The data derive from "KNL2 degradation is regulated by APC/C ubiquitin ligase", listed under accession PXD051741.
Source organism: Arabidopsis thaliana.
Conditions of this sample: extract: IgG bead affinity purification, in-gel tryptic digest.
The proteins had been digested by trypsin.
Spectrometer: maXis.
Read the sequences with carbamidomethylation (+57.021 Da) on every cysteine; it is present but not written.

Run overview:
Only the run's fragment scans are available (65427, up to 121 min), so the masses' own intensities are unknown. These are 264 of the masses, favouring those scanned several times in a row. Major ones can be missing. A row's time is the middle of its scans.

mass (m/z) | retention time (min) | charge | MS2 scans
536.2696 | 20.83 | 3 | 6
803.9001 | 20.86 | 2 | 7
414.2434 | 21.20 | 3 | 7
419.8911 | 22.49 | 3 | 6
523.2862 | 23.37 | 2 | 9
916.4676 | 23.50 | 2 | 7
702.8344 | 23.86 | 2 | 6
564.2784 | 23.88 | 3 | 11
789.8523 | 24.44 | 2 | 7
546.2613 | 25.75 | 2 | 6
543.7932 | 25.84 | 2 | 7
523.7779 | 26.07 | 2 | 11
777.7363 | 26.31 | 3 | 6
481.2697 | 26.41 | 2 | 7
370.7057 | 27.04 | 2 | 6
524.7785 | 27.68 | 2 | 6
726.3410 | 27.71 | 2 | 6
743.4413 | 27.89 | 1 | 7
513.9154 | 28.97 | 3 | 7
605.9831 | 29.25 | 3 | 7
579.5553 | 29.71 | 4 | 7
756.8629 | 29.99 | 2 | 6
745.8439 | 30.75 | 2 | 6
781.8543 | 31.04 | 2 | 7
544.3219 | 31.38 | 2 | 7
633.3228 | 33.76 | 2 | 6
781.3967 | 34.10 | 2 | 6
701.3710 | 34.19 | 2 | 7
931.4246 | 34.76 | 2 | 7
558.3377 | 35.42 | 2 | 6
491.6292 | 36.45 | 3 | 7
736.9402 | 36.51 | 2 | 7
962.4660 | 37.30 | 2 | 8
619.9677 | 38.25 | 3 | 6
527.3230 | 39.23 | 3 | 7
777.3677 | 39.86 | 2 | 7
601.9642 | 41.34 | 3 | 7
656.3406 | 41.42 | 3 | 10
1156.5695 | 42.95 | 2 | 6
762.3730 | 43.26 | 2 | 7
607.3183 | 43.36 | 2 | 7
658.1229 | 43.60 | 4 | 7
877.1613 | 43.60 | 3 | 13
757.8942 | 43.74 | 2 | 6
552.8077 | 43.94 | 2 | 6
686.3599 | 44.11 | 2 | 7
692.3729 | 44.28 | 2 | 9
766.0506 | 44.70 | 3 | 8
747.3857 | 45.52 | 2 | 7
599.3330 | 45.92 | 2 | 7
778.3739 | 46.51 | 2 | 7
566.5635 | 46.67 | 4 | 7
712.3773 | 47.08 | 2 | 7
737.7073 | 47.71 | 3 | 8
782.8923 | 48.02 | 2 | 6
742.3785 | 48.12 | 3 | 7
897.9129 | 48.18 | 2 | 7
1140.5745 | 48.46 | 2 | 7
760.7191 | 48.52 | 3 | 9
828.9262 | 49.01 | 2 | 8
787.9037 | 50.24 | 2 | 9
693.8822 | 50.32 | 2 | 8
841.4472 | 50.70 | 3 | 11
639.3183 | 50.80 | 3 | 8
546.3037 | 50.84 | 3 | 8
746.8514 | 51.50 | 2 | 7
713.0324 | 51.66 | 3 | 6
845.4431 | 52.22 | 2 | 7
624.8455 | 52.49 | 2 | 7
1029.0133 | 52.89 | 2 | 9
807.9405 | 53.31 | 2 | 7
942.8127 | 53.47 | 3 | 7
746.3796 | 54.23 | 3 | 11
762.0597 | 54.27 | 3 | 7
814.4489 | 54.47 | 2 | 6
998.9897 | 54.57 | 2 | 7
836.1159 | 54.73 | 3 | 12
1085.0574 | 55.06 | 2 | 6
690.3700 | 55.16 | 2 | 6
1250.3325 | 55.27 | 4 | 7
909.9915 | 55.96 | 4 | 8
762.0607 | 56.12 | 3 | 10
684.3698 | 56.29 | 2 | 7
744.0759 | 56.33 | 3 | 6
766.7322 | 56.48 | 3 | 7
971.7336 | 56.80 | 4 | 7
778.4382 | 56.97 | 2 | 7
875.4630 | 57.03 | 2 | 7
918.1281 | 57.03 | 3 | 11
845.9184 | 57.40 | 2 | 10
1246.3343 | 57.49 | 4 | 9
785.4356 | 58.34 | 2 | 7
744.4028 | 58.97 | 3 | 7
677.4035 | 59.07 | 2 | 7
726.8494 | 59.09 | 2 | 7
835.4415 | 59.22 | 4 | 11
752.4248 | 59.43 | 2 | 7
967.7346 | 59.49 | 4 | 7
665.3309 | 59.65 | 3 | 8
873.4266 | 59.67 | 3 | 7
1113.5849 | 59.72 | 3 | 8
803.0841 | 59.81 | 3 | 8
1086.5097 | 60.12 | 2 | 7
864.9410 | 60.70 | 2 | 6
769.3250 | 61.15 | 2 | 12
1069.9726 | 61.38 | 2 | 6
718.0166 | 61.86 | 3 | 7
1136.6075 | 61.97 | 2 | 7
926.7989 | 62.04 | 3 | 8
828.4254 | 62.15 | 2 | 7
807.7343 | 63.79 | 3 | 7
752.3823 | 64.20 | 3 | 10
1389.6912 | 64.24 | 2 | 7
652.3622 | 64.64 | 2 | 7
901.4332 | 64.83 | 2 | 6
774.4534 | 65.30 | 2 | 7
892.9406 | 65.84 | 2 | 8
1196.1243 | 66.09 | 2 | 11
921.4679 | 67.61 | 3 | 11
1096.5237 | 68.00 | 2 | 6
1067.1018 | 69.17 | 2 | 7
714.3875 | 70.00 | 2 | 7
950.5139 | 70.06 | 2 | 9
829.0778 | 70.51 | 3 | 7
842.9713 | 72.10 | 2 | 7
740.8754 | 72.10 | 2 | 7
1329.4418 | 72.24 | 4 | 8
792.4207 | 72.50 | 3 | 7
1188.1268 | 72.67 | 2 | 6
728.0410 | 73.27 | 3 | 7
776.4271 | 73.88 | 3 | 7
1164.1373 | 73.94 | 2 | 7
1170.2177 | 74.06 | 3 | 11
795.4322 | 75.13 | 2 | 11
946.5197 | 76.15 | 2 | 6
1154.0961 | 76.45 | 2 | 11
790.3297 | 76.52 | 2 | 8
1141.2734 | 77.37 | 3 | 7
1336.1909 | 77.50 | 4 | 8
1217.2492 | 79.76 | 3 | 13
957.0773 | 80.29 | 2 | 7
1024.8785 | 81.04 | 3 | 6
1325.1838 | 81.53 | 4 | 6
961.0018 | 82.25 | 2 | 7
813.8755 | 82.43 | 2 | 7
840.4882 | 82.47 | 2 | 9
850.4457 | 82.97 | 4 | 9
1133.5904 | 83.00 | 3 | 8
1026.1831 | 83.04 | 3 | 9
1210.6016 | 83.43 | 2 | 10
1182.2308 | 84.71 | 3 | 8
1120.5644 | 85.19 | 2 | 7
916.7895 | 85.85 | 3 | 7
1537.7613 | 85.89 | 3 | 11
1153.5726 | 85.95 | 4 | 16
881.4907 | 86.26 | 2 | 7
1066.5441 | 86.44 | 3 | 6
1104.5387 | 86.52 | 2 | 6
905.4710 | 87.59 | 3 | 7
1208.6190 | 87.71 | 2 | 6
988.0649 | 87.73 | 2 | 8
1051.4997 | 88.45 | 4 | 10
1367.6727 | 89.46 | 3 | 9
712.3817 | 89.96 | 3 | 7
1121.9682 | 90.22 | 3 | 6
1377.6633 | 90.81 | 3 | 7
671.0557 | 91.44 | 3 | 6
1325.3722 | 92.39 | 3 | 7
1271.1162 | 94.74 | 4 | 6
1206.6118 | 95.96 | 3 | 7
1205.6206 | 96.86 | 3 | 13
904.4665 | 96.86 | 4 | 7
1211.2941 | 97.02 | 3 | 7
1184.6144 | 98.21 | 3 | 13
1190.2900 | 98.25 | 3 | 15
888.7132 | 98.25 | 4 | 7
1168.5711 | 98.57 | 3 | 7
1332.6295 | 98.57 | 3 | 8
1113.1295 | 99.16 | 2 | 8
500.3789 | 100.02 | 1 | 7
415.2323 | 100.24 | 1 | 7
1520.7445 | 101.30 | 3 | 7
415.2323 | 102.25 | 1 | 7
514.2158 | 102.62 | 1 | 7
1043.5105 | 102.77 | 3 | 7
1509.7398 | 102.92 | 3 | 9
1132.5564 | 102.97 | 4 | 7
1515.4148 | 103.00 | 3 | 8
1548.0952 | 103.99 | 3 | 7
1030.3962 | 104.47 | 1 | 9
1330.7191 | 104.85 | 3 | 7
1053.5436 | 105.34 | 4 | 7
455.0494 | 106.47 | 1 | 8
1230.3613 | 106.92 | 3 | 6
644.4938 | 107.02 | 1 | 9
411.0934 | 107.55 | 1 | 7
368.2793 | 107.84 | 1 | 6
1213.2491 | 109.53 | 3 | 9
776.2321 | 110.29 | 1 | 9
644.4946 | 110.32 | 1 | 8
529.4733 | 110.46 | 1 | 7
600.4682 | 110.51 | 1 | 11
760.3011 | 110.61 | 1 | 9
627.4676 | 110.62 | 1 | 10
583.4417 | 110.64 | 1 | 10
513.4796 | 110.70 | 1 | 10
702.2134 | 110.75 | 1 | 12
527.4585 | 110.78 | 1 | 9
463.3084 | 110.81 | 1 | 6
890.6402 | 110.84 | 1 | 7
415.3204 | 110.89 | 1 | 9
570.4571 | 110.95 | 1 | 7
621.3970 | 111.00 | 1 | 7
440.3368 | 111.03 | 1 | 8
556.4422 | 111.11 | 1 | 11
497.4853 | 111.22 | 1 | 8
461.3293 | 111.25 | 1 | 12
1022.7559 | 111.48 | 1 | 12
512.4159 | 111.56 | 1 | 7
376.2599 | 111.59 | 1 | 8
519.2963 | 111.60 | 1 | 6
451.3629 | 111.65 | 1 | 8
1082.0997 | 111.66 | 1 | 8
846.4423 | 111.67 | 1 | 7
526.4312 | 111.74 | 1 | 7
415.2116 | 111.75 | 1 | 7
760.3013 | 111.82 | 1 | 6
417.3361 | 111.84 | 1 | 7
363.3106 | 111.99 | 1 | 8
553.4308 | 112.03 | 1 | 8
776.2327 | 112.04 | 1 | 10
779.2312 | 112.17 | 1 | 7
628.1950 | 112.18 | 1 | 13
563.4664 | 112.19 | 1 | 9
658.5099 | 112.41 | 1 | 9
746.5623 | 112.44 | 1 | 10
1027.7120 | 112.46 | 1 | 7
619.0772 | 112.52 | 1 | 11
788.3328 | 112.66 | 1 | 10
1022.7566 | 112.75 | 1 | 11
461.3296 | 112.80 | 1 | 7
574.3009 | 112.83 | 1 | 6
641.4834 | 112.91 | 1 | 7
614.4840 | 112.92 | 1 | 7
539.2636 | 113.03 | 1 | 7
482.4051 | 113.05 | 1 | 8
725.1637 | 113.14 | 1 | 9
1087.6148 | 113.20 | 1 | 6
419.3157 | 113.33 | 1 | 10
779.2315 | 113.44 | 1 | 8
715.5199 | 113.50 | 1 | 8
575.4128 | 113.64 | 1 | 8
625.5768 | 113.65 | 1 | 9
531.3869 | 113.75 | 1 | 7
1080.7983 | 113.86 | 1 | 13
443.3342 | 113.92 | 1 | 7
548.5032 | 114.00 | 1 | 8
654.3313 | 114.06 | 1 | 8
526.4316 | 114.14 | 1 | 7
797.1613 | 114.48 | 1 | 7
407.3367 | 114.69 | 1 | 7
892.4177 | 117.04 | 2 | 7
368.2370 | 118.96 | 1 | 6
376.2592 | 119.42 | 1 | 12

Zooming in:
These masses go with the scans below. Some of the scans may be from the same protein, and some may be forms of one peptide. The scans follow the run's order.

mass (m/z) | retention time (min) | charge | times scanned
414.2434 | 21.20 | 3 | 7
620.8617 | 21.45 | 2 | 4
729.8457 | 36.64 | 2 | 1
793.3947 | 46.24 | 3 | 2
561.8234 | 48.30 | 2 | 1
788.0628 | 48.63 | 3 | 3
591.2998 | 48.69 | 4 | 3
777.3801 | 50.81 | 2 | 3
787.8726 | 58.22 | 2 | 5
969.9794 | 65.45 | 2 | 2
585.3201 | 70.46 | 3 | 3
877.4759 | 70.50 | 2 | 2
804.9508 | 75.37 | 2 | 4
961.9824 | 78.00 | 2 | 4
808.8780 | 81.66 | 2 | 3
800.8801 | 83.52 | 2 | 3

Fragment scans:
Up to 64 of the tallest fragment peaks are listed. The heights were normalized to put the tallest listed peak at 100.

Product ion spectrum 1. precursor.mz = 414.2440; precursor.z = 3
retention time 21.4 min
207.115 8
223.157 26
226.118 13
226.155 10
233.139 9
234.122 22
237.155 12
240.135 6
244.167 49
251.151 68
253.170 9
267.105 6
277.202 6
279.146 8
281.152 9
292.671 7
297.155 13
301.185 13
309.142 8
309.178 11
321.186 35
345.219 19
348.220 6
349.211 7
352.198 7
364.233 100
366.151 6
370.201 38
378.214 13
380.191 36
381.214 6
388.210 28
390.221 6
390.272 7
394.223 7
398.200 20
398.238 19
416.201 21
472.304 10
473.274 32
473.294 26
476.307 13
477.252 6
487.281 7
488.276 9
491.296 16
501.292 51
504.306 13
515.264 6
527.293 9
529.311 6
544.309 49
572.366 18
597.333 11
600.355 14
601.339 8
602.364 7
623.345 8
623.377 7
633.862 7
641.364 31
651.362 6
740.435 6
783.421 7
Possible identities:
1) LHLHVPAGATPK (prob. 99%)
From: Lon protease homolog 1, mitochondrial (LON1, P93655) (or a close relative)
Assigned peaks: y2 = 244.167, y3 = 345.219, y5 = 473.274, y6 = 544.309, y7 = 641.364, y7 2+ = 321.186, y8 = 740.435, b2 = 251.151, b3 = 364.233, b4 = 501.292, b5 = 600.355, b6 2+ = 349.211, y2-H2O = 226.155, y4-H2O = 398.238, y7-H2O = 623.345, y10-NH3 2+ = 487.281, b2-H2O = 233.139, a2 = 223.157, a5 = 572.366, PAG internal = 226.118, PAGA internal = 297.155, HLH internal = 388.210

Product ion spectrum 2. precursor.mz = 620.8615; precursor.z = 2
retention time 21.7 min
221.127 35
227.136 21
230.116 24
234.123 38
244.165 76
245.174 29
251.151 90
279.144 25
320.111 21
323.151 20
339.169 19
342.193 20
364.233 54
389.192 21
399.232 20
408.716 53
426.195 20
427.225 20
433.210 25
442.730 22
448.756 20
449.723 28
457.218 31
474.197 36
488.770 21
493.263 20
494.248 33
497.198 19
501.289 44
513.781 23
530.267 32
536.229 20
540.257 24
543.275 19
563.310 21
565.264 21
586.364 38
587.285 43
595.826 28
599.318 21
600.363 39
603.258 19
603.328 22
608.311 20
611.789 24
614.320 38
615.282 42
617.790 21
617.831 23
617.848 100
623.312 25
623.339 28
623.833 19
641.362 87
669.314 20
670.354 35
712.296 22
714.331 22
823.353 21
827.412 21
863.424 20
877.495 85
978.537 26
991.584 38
Same neutral mass as scan 1, at another charge and at about the same time. Shared peaks include scan 1's b2, b3, b4, b5, y2 and y7.
Possible identities:
1) LHLHVPAGATPK (prob. 99%)
From: Lon protease homolog 1, mitochondrial (LON1, P93655) (or a close relative)
Assigned peaks: y2 = 244.165, y7 = 641.362, y9 = 877.495, b2 = 251.151, b3 = 364.233, b4 = 501.289, b5 = 600.363, b9 2+ = 448.756, y2-NH3 = 227.136

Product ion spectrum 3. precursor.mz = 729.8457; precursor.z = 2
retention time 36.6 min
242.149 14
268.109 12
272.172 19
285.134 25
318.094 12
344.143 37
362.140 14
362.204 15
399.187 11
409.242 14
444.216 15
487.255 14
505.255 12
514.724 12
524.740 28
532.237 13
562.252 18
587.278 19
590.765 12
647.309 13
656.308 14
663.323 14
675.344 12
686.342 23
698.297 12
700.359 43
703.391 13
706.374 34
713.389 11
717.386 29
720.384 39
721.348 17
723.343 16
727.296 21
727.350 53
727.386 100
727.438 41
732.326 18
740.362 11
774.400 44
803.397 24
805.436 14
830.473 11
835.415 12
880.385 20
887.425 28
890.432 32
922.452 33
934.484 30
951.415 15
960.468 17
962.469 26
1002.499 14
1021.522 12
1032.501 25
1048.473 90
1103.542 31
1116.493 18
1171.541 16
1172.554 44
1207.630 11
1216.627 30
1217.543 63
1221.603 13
Possible identities:
1) IQTDGGFSFGSSQK (prob. 90%)
From: Protein kinase domain-containing protein (AN1_LOCUS6378, A0A654EQ67)
Assigned peaks: y3 = 362.204, y7 = 740.362, y8 = 887.425, y8 2+ = 444.216, y11 = 1116.493, y12 = 1217.543, b2 = 242.149

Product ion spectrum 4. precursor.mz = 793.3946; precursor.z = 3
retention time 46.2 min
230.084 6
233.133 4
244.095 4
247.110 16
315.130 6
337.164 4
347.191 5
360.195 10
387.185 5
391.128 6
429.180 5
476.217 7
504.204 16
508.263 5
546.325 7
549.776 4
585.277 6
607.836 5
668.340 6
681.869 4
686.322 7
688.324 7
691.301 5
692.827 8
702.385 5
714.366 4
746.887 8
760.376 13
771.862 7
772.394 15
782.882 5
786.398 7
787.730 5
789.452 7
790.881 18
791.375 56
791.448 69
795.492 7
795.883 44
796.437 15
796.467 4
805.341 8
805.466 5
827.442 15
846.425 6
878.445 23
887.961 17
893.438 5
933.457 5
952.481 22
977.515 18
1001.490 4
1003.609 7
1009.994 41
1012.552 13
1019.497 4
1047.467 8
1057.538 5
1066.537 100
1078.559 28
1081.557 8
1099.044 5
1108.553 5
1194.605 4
Possible identities:
1) VM(+15.99)IDESNLADYVGKPVFHAEK (prob. 90%)
From: Lon protease homolog 1, mitochondrial (LON1, P93655)
Assigned peaks: y3 = 347.191, y7 = 827.442, y9 = 1012.552, y16 2+ = 887.961, y17 2+ = 952.481, y18 2+ = 1009.994, y19 2+ = 1066.537, y20 3+ = 760.376, b2 = 247.110, b3 = 360.195, b6 = 691.301, b7 = 805.341, y18-NH3 2+ = 1001.490, y19-H2O 2+ = 1057.538, p-NH3 3+ = 787.730

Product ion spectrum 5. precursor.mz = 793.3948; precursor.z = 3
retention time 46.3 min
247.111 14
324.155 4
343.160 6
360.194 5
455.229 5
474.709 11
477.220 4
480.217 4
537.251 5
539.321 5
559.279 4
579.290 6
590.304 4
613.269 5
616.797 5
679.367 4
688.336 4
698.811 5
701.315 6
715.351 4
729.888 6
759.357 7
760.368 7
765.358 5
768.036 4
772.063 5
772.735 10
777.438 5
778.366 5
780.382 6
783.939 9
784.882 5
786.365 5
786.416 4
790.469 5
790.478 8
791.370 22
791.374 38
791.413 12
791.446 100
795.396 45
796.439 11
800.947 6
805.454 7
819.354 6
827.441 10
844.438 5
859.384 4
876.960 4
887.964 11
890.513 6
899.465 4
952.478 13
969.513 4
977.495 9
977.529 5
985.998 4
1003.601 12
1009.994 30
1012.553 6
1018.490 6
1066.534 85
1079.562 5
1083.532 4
The same precursor as scan 4 and at about the same time. Recurring here: that scan's b3, y7, y9, y16 2+, y17 2+, y18 2+, y19 2+ and y20 3+.
Possible identities:
1) VM(+15.99)IDESNLADYVGKPVFHAEK (prob. 90%)
From: Lon protease homolog 1, mitochondrial (LON1, P93655)
Assigned peaks: y7 = 827.441, y9 = 1012.553, y15 2+ = 844.438, y16 2+ = 887.964, y17 2+ = 952.478, y18 2+ = 1009.994, y19 2+ = 1066.534, y20 3+ = 760.368, b2 = 247.111, b3 = 360.194, p-CH4SO 3+ = 772.063

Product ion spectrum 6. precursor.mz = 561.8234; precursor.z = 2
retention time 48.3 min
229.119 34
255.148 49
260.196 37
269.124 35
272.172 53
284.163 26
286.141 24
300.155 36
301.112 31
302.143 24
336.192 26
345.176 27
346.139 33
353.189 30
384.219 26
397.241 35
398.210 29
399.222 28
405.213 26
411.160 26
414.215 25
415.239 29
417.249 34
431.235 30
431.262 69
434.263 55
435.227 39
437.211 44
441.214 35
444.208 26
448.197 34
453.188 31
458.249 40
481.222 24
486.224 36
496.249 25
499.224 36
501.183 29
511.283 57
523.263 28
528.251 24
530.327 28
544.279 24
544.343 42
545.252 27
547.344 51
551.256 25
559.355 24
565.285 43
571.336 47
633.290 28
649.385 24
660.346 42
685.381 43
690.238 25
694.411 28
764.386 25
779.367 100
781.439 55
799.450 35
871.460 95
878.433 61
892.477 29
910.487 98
Possible identities:
1) LVESFISSLK (prob. 99%)
From: Anaphase-promoting complex subunit 2 (APC2, Q8H1U5)
Assigned peaks: y2 = 260.196, y4 = 434.263, y5 = 547.344, y6 = 694.411, y7 = 781.439, y8 = 910.487, y8-H2O = 892.477

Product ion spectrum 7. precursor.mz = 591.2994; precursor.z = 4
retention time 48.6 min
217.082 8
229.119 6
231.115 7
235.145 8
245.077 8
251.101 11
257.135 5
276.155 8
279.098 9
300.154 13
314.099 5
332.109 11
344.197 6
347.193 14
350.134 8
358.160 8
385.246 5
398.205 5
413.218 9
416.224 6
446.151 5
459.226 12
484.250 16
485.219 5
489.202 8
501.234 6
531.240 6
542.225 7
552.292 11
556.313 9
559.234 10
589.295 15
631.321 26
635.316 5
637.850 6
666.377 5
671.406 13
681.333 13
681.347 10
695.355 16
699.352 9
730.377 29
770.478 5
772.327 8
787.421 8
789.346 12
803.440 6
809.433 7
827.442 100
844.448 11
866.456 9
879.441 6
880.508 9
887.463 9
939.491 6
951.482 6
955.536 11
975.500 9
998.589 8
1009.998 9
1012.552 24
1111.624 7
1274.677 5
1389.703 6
Compared with scan 4, the neutral mass is about 15.99 Da lighter. Shared peaks include scan 4's y3, y7, y9 and y18 2+. Moved by the same mass: that scan's b2 to 231.115, b3 to 344.197, b7 to 789.346.
Possible identities:
1) VMIDESNLADYVGKPVFHAEK (prob. 99%)
From: Lon protease homolog 1, mitochondrial (LON1, P93655)
Assigned peaks: y2 = 276.155, y3 = 347.193, y4 = 484.250, y5 = 631.321, y6 = 730.377, y7 = 827.442, y8 = 955.536, y9 = 1012.552, y10 = 1111.624, y10 2+ = 556.313, y11 = 1274.677, y11 2+ = 637.850, y12 = 1389.703, y12 2+ = 695.355, y14 2+ = 787.421, y15 2+ = 844.448, y17 3+ = 635.316, y18 2+ = 1009.998, b2 = 231.115, b3 = 344.197, b4 = 459.226, b7 = 789.346, y7-H2O = 809.433, y16-NH3 2+ = 879.441, b7-NH3 = 772.327, ES internal = 217.082, ID internal = 229.119, DE internal = 245.077, DY-CO internal = 251.101, DY internal = 279.098, LAD internal = 300.154, DES-H2O internal = 314.099, DES internal = 332.109, ADY internal = 350.134, IDE internal = 358.160, DESN internal = 446.151, MIDE internal = 489.202, PVFHA internal = 552.292, PVFHAE internal = 681.333

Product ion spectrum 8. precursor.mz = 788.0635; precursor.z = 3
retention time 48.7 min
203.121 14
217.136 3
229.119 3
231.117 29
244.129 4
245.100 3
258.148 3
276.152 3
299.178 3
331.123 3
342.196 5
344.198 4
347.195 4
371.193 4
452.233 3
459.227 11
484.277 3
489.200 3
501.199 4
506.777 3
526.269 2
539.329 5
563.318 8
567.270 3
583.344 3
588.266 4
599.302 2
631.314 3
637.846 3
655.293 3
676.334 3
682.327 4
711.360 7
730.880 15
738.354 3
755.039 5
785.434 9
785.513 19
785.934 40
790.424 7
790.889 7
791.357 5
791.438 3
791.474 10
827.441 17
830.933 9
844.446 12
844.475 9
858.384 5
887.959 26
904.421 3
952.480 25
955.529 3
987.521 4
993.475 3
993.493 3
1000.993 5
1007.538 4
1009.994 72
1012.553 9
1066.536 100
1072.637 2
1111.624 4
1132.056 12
The same neutral mass as scan 7, at another charge and at about the same time. Shared peaks include that scan's y5, y7, y8, y9, y10, y11 2+, y15 2+ and y18 2+.
Possible identities:
1) VMIDESNLADYVGKPVFHAEK (prob. 99%)
From: Lon protease homolog 1, mitochondrial (LON1, P93655)
Assigned peaks: y2 = 276.152, y3 = 347.195, y5 = 631.314, y7 = 827.441, y8 = 955.529, y9 = 1012.553, y9 2+ = 506.777, y10 = 1111.624, y11 2+ = 637.846, y13 2+ = 730.880, y15 2+ = 844.446, y16 2+ = 887.959, y17 2+ = 952.480, y18 2+ = 1009.994, y19 2+ = 1066.536, y19 3+ = 711.360, y20 2+ = 1132.056, y20 3+ = 755.039, b2 = 231.117, b3 = 344.198, b4 = 459.227, b5 = 588.266, y2-H2O = 258.148, y18-H2O 2+ = 1000.993, a2 = 203.121, ID internal = 229.119, ESN internal = 331.123, MIDE internal = 489.200

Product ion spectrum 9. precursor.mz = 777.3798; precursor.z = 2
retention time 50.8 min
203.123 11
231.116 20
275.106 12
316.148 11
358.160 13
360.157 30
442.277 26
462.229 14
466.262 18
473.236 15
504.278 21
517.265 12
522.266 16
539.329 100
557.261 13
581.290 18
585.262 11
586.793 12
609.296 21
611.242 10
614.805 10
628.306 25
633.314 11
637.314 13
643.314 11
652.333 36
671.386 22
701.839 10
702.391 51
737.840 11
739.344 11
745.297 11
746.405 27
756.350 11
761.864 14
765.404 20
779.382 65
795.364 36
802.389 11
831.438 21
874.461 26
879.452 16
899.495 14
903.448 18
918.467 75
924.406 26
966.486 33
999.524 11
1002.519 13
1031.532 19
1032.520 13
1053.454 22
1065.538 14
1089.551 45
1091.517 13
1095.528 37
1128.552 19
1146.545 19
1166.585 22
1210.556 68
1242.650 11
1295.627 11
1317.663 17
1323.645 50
Compared with scan 7, the neutral mass is about 808.42 Da lighter. The peaks in common include that scan's b2. Moved by the same mass: that scan's y11 to 466.262 (y4 here), y12 to 581.290 (y5 here).
Possible identities:
1) VMIDESNLADYVGK (prob. 99%)
From: Lon protease homolog 1, mitochondrial (LON1, P93655) (or a close relative)
Assigned peaks: y4 = 466.262, y5 = 581.290, y6 = 652.333, y7 = 765.404, y8 = 879.452, y9 = 966.486, y10 = 1095.528, y11 = 1210.556, y12 = 1323.645, b2 = 231.116, a2 = 203.123, IDE internal = 358.160, MID internal = 360.157

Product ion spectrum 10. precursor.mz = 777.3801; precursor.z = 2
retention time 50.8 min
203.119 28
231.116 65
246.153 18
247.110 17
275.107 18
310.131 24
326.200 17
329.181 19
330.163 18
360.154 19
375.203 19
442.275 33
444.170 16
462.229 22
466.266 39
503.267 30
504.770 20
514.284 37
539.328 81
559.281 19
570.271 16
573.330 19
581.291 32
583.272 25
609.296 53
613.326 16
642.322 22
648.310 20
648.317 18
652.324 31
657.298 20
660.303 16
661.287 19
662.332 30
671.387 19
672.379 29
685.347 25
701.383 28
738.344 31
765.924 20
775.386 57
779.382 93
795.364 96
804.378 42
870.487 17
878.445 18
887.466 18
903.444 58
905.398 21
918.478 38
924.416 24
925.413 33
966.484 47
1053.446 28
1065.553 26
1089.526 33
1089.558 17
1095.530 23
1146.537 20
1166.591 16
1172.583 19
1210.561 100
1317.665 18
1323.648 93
Same precursor as scan 9 and at about the same time. Shared peaks include scan 9's b2, y4, y5, y6, y9, y10, y11 and y12.
Possible identities:
1) VMIDESNLADYVGK (prob. 99%)
From: Lon protease homolog 1, mitochondrial (LON1, P93655) (or a close relative)
Assigned peaks: y4 = 466.266, y5 = 581.291, y6 = 652.324, y9 = 966.484, y10 = 1095.530, y11 = 1210.561, y12 = 1323.648, y12 2+ = 662.332, b2 = 231.116, b6-H2O = 657.298, a2 = 203.119

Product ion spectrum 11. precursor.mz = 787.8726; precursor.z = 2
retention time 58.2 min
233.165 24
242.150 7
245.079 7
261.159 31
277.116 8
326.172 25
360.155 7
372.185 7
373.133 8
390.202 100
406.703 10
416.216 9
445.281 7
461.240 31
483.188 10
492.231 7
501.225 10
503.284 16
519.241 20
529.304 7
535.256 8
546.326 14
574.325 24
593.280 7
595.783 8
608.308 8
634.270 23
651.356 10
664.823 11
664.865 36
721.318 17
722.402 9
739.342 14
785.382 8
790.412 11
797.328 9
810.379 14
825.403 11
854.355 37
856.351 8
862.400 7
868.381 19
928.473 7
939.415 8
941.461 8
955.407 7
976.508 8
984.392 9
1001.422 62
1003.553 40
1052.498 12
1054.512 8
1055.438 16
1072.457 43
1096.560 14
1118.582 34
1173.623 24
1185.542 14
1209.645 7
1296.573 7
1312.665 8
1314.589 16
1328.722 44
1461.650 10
Possible identities:
1) IFELAFGYDKQED (prob. 99%)
From: Lon protease homolog 1, mitochondrial (LON1, P93655)
Assigned peaks: y4 = 519.241, y5 = 634.270, y6 = 797.328, y7 = 854.355, y8 = 1001.422, y9 = 1072.457, y10 = 1185.542, y10 2+ = 593.280, y11 = 1314.589, y12 = 1461.650, b2 = 261.159, b3 = 390.202, b4 = 503.284, b5 = 574.325, b8 = 941.461, b11 = 1312.665, y2-H2O = 245.079, y3-H2O = 373.133, y4-H2O = 501.225, y8-NH3 = 984.392, y9-NH3 = 1055.438, y11-H2O = 1296.573, b3-H2O = 372.185, a2 = 233.165, a5 = 546.326, FE internal = 277.116, FELA internal = 461.240, FGYD internal = 483.188

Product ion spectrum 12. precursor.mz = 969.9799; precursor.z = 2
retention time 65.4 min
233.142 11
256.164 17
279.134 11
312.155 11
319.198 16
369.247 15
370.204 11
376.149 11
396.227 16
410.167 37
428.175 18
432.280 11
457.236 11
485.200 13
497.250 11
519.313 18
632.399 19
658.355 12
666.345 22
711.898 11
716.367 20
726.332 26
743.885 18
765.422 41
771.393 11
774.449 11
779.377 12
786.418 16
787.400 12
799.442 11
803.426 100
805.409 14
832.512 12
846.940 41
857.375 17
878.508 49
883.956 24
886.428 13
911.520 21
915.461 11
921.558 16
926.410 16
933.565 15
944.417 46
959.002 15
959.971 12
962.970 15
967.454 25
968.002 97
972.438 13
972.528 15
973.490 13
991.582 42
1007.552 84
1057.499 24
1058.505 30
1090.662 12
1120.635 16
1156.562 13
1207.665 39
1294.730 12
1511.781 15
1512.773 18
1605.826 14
Possible identities:
1) DGPSAGCTM(+15.99)ITSLLSLATK (prob. 99%)
From: Lon protease homolog 1, mitochondrial (LON1, P93655)
Assigned peaks: y3 = 319.198, y4 = 432.280, y5 = 519.313, y6 = 632.399, y8 = 832.512, y9 = 933.565, y12 = 1294.730, y14 = 1511.781, y17 2+ = 883.956, b5 = 428.175, b6 = 485.200, b5-H2O = 410.167, y14 13C = 1512.773

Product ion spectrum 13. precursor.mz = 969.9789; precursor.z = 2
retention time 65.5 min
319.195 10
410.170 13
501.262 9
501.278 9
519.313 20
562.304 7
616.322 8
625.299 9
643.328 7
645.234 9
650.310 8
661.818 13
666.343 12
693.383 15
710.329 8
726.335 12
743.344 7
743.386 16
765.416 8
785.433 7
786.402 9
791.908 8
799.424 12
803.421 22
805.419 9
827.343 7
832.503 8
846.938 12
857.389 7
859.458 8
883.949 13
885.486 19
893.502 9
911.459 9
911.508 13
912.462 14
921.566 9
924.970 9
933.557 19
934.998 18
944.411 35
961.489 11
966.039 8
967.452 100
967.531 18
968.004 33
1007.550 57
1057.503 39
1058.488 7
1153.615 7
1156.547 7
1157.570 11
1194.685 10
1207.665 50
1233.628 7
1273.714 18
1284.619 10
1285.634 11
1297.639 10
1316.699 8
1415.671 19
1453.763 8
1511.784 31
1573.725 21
The same precursor as scan 12 and at about the same time. Shared peaks include scan 12's y3, y5, y8, y9, y14 and y17 2+.
Possible identities:
1) DGPSAGCTM(+15.99)ITSLLSLATK (prob. 90%)
From: Lon protease homolog 1, mitochondrial (LON1, P93655)
Assigned peaks: y3 = 319.195, y5 = 519.313, y8 = 832.503, y9 = 933.557, y14 = 1511.784, y15 2+ = 791.908, y17 2+ = 883.949, y18 2+ = 912.462, b7 = 645.234, b5-H2O = 410.170

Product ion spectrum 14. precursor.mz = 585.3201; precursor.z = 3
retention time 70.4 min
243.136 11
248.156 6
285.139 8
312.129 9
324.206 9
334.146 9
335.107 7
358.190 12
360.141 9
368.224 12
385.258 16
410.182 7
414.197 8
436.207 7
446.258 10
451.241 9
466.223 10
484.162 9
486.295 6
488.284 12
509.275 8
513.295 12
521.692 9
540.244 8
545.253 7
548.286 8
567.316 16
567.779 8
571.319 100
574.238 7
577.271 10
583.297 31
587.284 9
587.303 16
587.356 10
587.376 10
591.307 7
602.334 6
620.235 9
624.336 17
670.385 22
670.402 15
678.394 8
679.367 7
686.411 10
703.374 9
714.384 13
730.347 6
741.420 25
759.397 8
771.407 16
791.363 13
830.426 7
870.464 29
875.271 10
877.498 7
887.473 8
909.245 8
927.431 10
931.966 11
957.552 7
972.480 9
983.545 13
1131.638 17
Possible identities:
1) AIDPAGVFLEAVGEPIR (prob. 99%)
From: Anaphase-promoting complex subunit 2 (APC2, Q8H1U5)
Assigned peaks: y3 = 385.258, y5 = 571.319, y6 = 670.385, y7 = 741.420, y8 = 870.464, y9 = 983.545, y13 2+ = 679.367, b7 = 624.336, b8 = 771.407, y3-NH3 = 368.224

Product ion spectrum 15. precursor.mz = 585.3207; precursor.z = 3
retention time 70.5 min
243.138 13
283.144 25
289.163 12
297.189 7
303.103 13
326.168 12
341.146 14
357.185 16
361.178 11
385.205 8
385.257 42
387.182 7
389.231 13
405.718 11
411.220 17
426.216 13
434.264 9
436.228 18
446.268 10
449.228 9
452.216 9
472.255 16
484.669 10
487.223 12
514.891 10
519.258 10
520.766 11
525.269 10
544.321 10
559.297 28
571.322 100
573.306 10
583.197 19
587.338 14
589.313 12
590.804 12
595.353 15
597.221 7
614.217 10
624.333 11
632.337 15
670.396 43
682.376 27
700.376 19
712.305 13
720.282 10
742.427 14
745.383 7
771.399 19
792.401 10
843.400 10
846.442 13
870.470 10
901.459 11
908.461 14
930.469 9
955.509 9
Same precursor as scan 14 and at about the same time. Recurring here: scan 14's b7, b8, y3, y5, y6 and y8.
Possible identities:
1) AIDPAGVFLEAVGEPIR (prob. 90%)
From: Anaphase-promoting complex subunit 2 (APC2, Q8H1U5)
Assigned peaks: y3 = 385.257, y5 = 571.322, y6 = 670.396, y8 = 870.470, b6 = 525.269, b7 = 624.333, b8 = 771.399, DPAG internal = 341.146, PAGVF internal = 472.255

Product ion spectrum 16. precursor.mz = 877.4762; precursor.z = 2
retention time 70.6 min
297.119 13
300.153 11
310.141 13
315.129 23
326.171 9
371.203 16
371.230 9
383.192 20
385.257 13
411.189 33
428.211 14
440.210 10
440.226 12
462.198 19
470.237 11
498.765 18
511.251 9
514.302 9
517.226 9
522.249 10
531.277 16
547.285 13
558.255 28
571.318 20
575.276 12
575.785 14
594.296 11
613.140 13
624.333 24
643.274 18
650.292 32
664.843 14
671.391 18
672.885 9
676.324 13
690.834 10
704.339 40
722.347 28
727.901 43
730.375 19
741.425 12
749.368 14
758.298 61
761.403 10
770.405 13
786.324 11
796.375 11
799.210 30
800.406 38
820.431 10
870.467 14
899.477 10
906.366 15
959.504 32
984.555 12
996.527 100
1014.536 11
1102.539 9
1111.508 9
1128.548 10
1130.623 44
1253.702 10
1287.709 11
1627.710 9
The same neutral mass as scan 14, at another charge and at about the same time. The peaks in common include that scan's b7, y3, y5, y7 and y8.
Possible identities:
1) AIDPAGVFLEAVGEPIR (prob. 90%)
From: Anaphase-promoting complex subunit 2 (APC2, Q8H1U5)
Assigned peaks: y3 = 385.257, y4 = 514.302, y5 = 571.318, y7 = 741.425, y8 = 870.467, y10 = 1130.623, y14 2+ = 727.901, b3 = 300.153, b7 = 624.333

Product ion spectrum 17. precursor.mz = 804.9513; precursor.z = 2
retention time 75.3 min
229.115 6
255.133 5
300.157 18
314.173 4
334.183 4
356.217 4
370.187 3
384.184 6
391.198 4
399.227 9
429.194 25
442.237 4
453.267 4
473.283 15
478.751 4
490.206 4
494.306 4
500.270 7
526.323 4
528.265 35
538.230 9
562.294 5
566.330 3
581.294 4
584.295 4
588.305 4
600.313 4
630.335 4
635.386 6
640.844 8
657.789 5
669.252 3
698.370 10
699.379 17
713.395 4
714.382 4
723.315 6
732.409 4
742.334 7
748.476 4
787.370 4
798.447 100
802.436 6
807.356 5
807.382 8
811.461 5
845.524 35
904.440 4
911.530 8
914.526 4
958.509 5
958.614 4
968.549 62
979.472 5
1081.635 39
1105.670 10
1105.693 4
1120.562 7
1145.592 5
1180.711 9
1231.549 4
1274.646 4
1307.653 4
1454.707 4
Possible identities:
1) DLAEVIGIPIDALNR (prob. 99%)
From: Anaphase-promoting complex subunit 2 (APC2, Q8H1U5)
Assigned peaks: y4 = 473.283, y5 = 588.305, y7 = 798.447, y8 = 911.530, y9 = 968.549, y10 = 1081.635, y11 = 1180.711, b2 = 229.115, b3 = 300.157, b4 = 429.194, b5 = 528.265, b7 = 698.370, b8 = 811.461, a5 = 500.270, LAE internal = 314.173

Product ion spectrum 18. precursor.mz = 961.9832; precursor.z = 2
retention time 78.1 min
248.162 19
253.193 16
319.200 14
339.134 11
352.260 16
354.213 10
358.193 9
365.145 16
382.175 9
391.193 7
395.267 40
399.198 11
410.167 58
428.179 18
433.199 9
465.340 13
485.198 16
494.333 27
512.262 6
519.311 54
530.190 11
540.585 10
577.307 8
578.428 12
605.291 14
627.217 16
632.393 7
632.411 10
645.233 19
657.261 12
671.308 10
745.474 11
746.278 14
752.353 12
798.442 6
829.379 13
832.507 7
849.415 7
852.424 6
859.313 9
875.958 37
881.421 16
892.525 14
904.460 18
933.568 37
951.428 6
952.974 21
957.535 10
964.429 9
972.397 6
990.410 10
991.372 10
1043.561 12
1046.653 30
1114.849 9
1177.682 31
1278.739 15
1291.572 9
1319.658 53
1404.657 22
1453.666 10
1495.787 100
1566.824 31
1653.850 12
Against scan 13, this peptide measures about 15.99 Da lighter. Shared peaks include scan 13's b7, y3, y5, y8 and y9. Moved by the same mass, divided by the ion's charge: scan 13's y14 to 1495.787, y17 2+ to 875.958, y18 2+ to 904.460.
Possible identities:
1) DGPSAGCTMITSLLSLATK (prob. 99%)
From: Lon protease homolog 1, mitochondrial (LON1, P93655)
Assigned peaks: y2 = 248.162, y3 = 319.200, y5 = 519.311, y6 = 632.393, y7 = 745.474, y8 = 832.507, y9 = 933.568, y10 = 1046.653, y11 = 1177.682, y12 = 1278.739, y14 = 1495.787, y15 = 1566.824, y16 = 1653.850, y17 2+ = 875.958, y18 2+ = 904.460, b5 = 428.179, b6 = 485.198, b7 = 645.233, b8 = 746.278, b10 = 990.410, b13 = 1291.572, b14 = 1404.657, b4-H2O = 339.134, b5-H2O = 410.167, b7-H2O = 627.217, b9-H2O = 859.313, b10-H2O = 972.397, p-H2O 2+ = 952.974

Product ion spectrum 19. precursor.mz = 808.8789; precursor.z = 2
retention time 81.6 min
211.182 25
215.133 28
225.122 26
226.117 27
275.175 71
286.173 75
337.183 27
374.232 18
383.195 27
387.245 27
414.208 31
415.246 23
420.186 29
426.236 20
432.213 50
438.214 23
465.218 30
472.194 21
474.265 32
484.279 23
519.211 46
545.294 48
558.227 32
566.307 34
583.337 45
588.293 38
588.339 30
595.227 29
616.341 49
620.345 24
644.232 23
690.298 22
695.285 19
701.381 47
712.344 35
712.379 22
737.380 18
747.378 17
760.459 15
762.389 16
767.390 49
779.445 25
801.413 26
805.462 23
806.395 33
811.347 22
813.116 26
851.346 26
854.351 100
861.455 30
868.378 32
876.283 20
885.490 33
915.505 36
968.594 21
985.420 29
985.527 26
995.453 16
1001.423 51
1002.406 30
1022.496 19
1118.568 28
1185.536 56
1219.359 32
Possible identities:
1) (+42.01)-IFELAFGYDKQED (prob. 40%)
2) other (prob. 60%)
From: Lon protease homolog 1, mitochondrial (LON1, P93655), if the peptide is right
Assigned peaks: y7 = 854.351, y8 = 1001.423, y10 = 1185.536, b3 = 432.213, b4 = 545.294, b5 = 616.341, b3-H2O = 414.208, a2 = 275.175, a5 = 588.339

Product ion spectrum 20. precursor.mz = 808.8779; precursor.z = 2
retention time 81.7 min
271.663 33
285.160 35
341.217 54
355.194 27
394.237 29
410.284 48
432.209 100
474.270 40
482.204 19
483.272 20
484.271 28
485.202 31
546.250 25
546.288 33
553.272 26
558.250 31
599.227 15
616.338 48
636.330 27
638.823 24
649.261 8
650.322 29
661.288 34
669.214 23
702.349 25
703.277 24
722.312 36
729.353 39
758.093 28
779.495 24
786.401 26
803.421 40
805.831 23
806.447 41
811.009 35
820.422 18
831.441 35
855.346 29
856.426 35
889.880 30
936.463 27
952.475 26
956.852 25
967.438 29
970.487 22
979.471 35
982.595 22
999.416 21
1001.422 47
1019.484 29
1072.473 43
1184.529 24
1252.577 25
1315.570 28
Possible identities:
1) (+42.01)-IFELAFGYDKQED (prob. 40%)
2) other (prob. 60%)
From: Lon protease homolog 1, mitochondrial (LON1, P93655), if the peptide is right
Assigned peaks: y8 = 1001.422, y9 = 1072.473, b3 = 432.209, b5 = 616.338, b7 = 820.422, y12-H2O 2+ = 722.312, b2-H2O = 285.160

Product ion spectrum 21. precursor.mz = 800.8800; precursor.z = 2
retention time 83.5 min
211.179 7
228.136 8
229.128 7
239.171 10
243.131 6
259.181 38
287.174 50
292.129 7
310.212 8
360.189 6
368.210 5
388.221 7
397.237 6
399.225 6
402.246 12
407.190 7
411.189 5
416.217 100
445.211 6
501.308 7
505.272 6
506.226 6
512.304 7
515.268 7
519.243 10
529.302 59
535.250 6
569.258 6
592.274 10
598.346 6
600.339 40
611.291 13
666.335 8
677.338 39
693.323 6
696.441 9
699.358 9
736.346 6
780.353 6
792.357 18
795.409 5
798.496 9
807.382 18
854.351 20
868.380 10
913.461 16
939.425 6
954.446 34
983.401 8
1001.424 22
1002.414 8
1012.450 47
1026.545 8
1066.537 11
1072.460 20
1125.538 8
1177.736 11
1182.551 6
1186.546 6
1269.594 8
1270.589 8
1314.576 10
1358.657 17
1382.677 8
Compared with scan 11, this peptide measures about 26.01 Da heavier. Recurring here: scan 11's y4, y7, y8, y9 and y11. Moved by the same mass: that scan's b2 to 287.174, b3 to 416.217, b4 to 529.302, b5 to 600.339.
Possible identities:
1) (+26.02)-IFELAFGYDKQED (prob. 90%)
From: Lon protease homolog 1, mitochondrial (LON1, P93655)
Assigned peaks: y4 = 519.243, y7 = 854.351, y8 = 1001.424, y9 = 1072.460, y11 = 1314.576, b2 = 287.174, b3 = 416.217, b4 = 529.302, b5 = 600.339, y8-H2O = 983.401, a2 = 259.181, a3 = 388.221, a4 = 501.308, p-NH3 2+ = 792.357, YDK internal = 407.190, YDKQ internal = 535.250

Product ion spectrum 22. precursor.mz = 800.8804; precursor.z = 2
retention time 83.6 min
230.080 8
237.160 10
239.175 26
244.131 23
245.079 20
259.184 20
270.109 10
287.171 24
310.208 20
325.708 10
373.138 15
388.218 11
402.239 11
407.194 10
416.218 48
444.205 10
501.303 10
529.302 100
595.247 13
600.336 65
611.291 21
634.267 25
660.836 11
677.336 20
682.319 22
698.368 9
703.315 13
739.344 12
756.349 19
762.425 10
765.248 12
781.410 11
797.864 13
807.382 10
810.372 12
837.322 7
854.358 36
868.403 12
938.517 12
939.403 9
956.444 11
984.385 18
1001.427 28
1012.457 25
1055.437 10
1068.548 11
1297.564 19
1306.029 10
The same precursor as scan 21 and at about the same time. Shared peaks include that scan's b2, b3, b4, b5, y7 and y8.
Possible identities:
1) (+26.02)-IFELAFGYDKQED (prob. 90%)
From: Lon protease homolog 1, mitochondrial (LON1, P93655)
Assigned peaks: y5 = 634.267, y7 = 854.358, y8 = 1001.427, b2 = 287.171, b3 = 416.218, b4 = 529.302, b5 = 600.336, y2-H2O = 245.079, y3-H2O = 373.138, y7-NH3 = 837.322, y8-NH3 = 984.385, y9-NH3 = 1055.437, y11-NH3 = 1297.564, b11-H2O 2+ = 660.836, a2 = 259.184, a3 = 388.218, a4 = 501.303, DK internal = 244.131, YDK internal = 407.194

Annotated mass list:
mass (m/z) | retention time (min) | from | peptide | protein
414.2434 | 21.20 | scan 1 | LHLHVPAGATPK | LON1 (or a close relative)
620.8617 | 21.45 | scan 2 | LHLHVPAGATPK | LON1 (or a close relative)
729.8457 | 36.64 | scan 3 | IQTDGGFSFGSSQK | Protein kinase domain-containing protein (A0A654EQ67)
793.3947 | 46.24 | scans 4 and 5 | VM(+15.99)IDESNLADYVGKPVFHAEK | LON1
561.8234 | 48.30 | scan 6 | LVESFISSLK | APC2
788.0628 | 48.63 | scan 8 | VMIDESNLADYVGKPVFHAEK | LON1
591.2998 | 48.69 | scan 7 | VMIDESNLADYVGKPVFHAEK | LON1
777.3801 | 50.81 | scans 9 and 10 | VMIDESNLADYVGK | LON1 (or a close relative)
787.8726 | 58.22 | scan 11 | IFELAFGYDKQED | LON1
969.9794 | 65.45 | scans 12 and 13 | DGPSAGCTM(+15.99)ITSLLSLATK | LON1
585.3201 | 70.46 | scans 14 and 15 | AIDPAGVFLEAVGEPIR | APC2
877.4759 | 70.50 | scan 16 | AIDPAGVFLEAVGEPIR | APC2
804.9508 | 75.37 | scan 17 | DLAEVIGIPIDALNR | APC2
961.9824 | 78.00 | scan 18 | DGPSAGCTMITSLLSLATK | LON1
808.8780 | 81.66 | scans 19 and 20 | (+42.01)-IFELAFGYDKQED (only a guess) | LON1, if the peptide is right
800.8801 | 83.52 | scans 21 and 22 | (+26.02)-IFELAFGYDKQED | LON1

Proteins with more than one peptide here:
- Scans 1, 2, 4, 5, 7, 8, 9, 10, 11, 12, 13, 18, 21 and 22: 5 peptides of Lon protease homolog 1, mitochondrial (LON1, P93655). These scans cover residues 727-747, 826-856 and 928-940 of its 940 residues. 2 of the peptides could also come from a close relative. Scans 19 and 20 may belong here too.
- Scans 6, 14, 15, 16 and 17: 3 peptides of Anaphase-promoting complex subunit 2 (APC2, Q8H1U5). These scans cover residues 398-407, 433-449 and 721-735 of its 865 residues.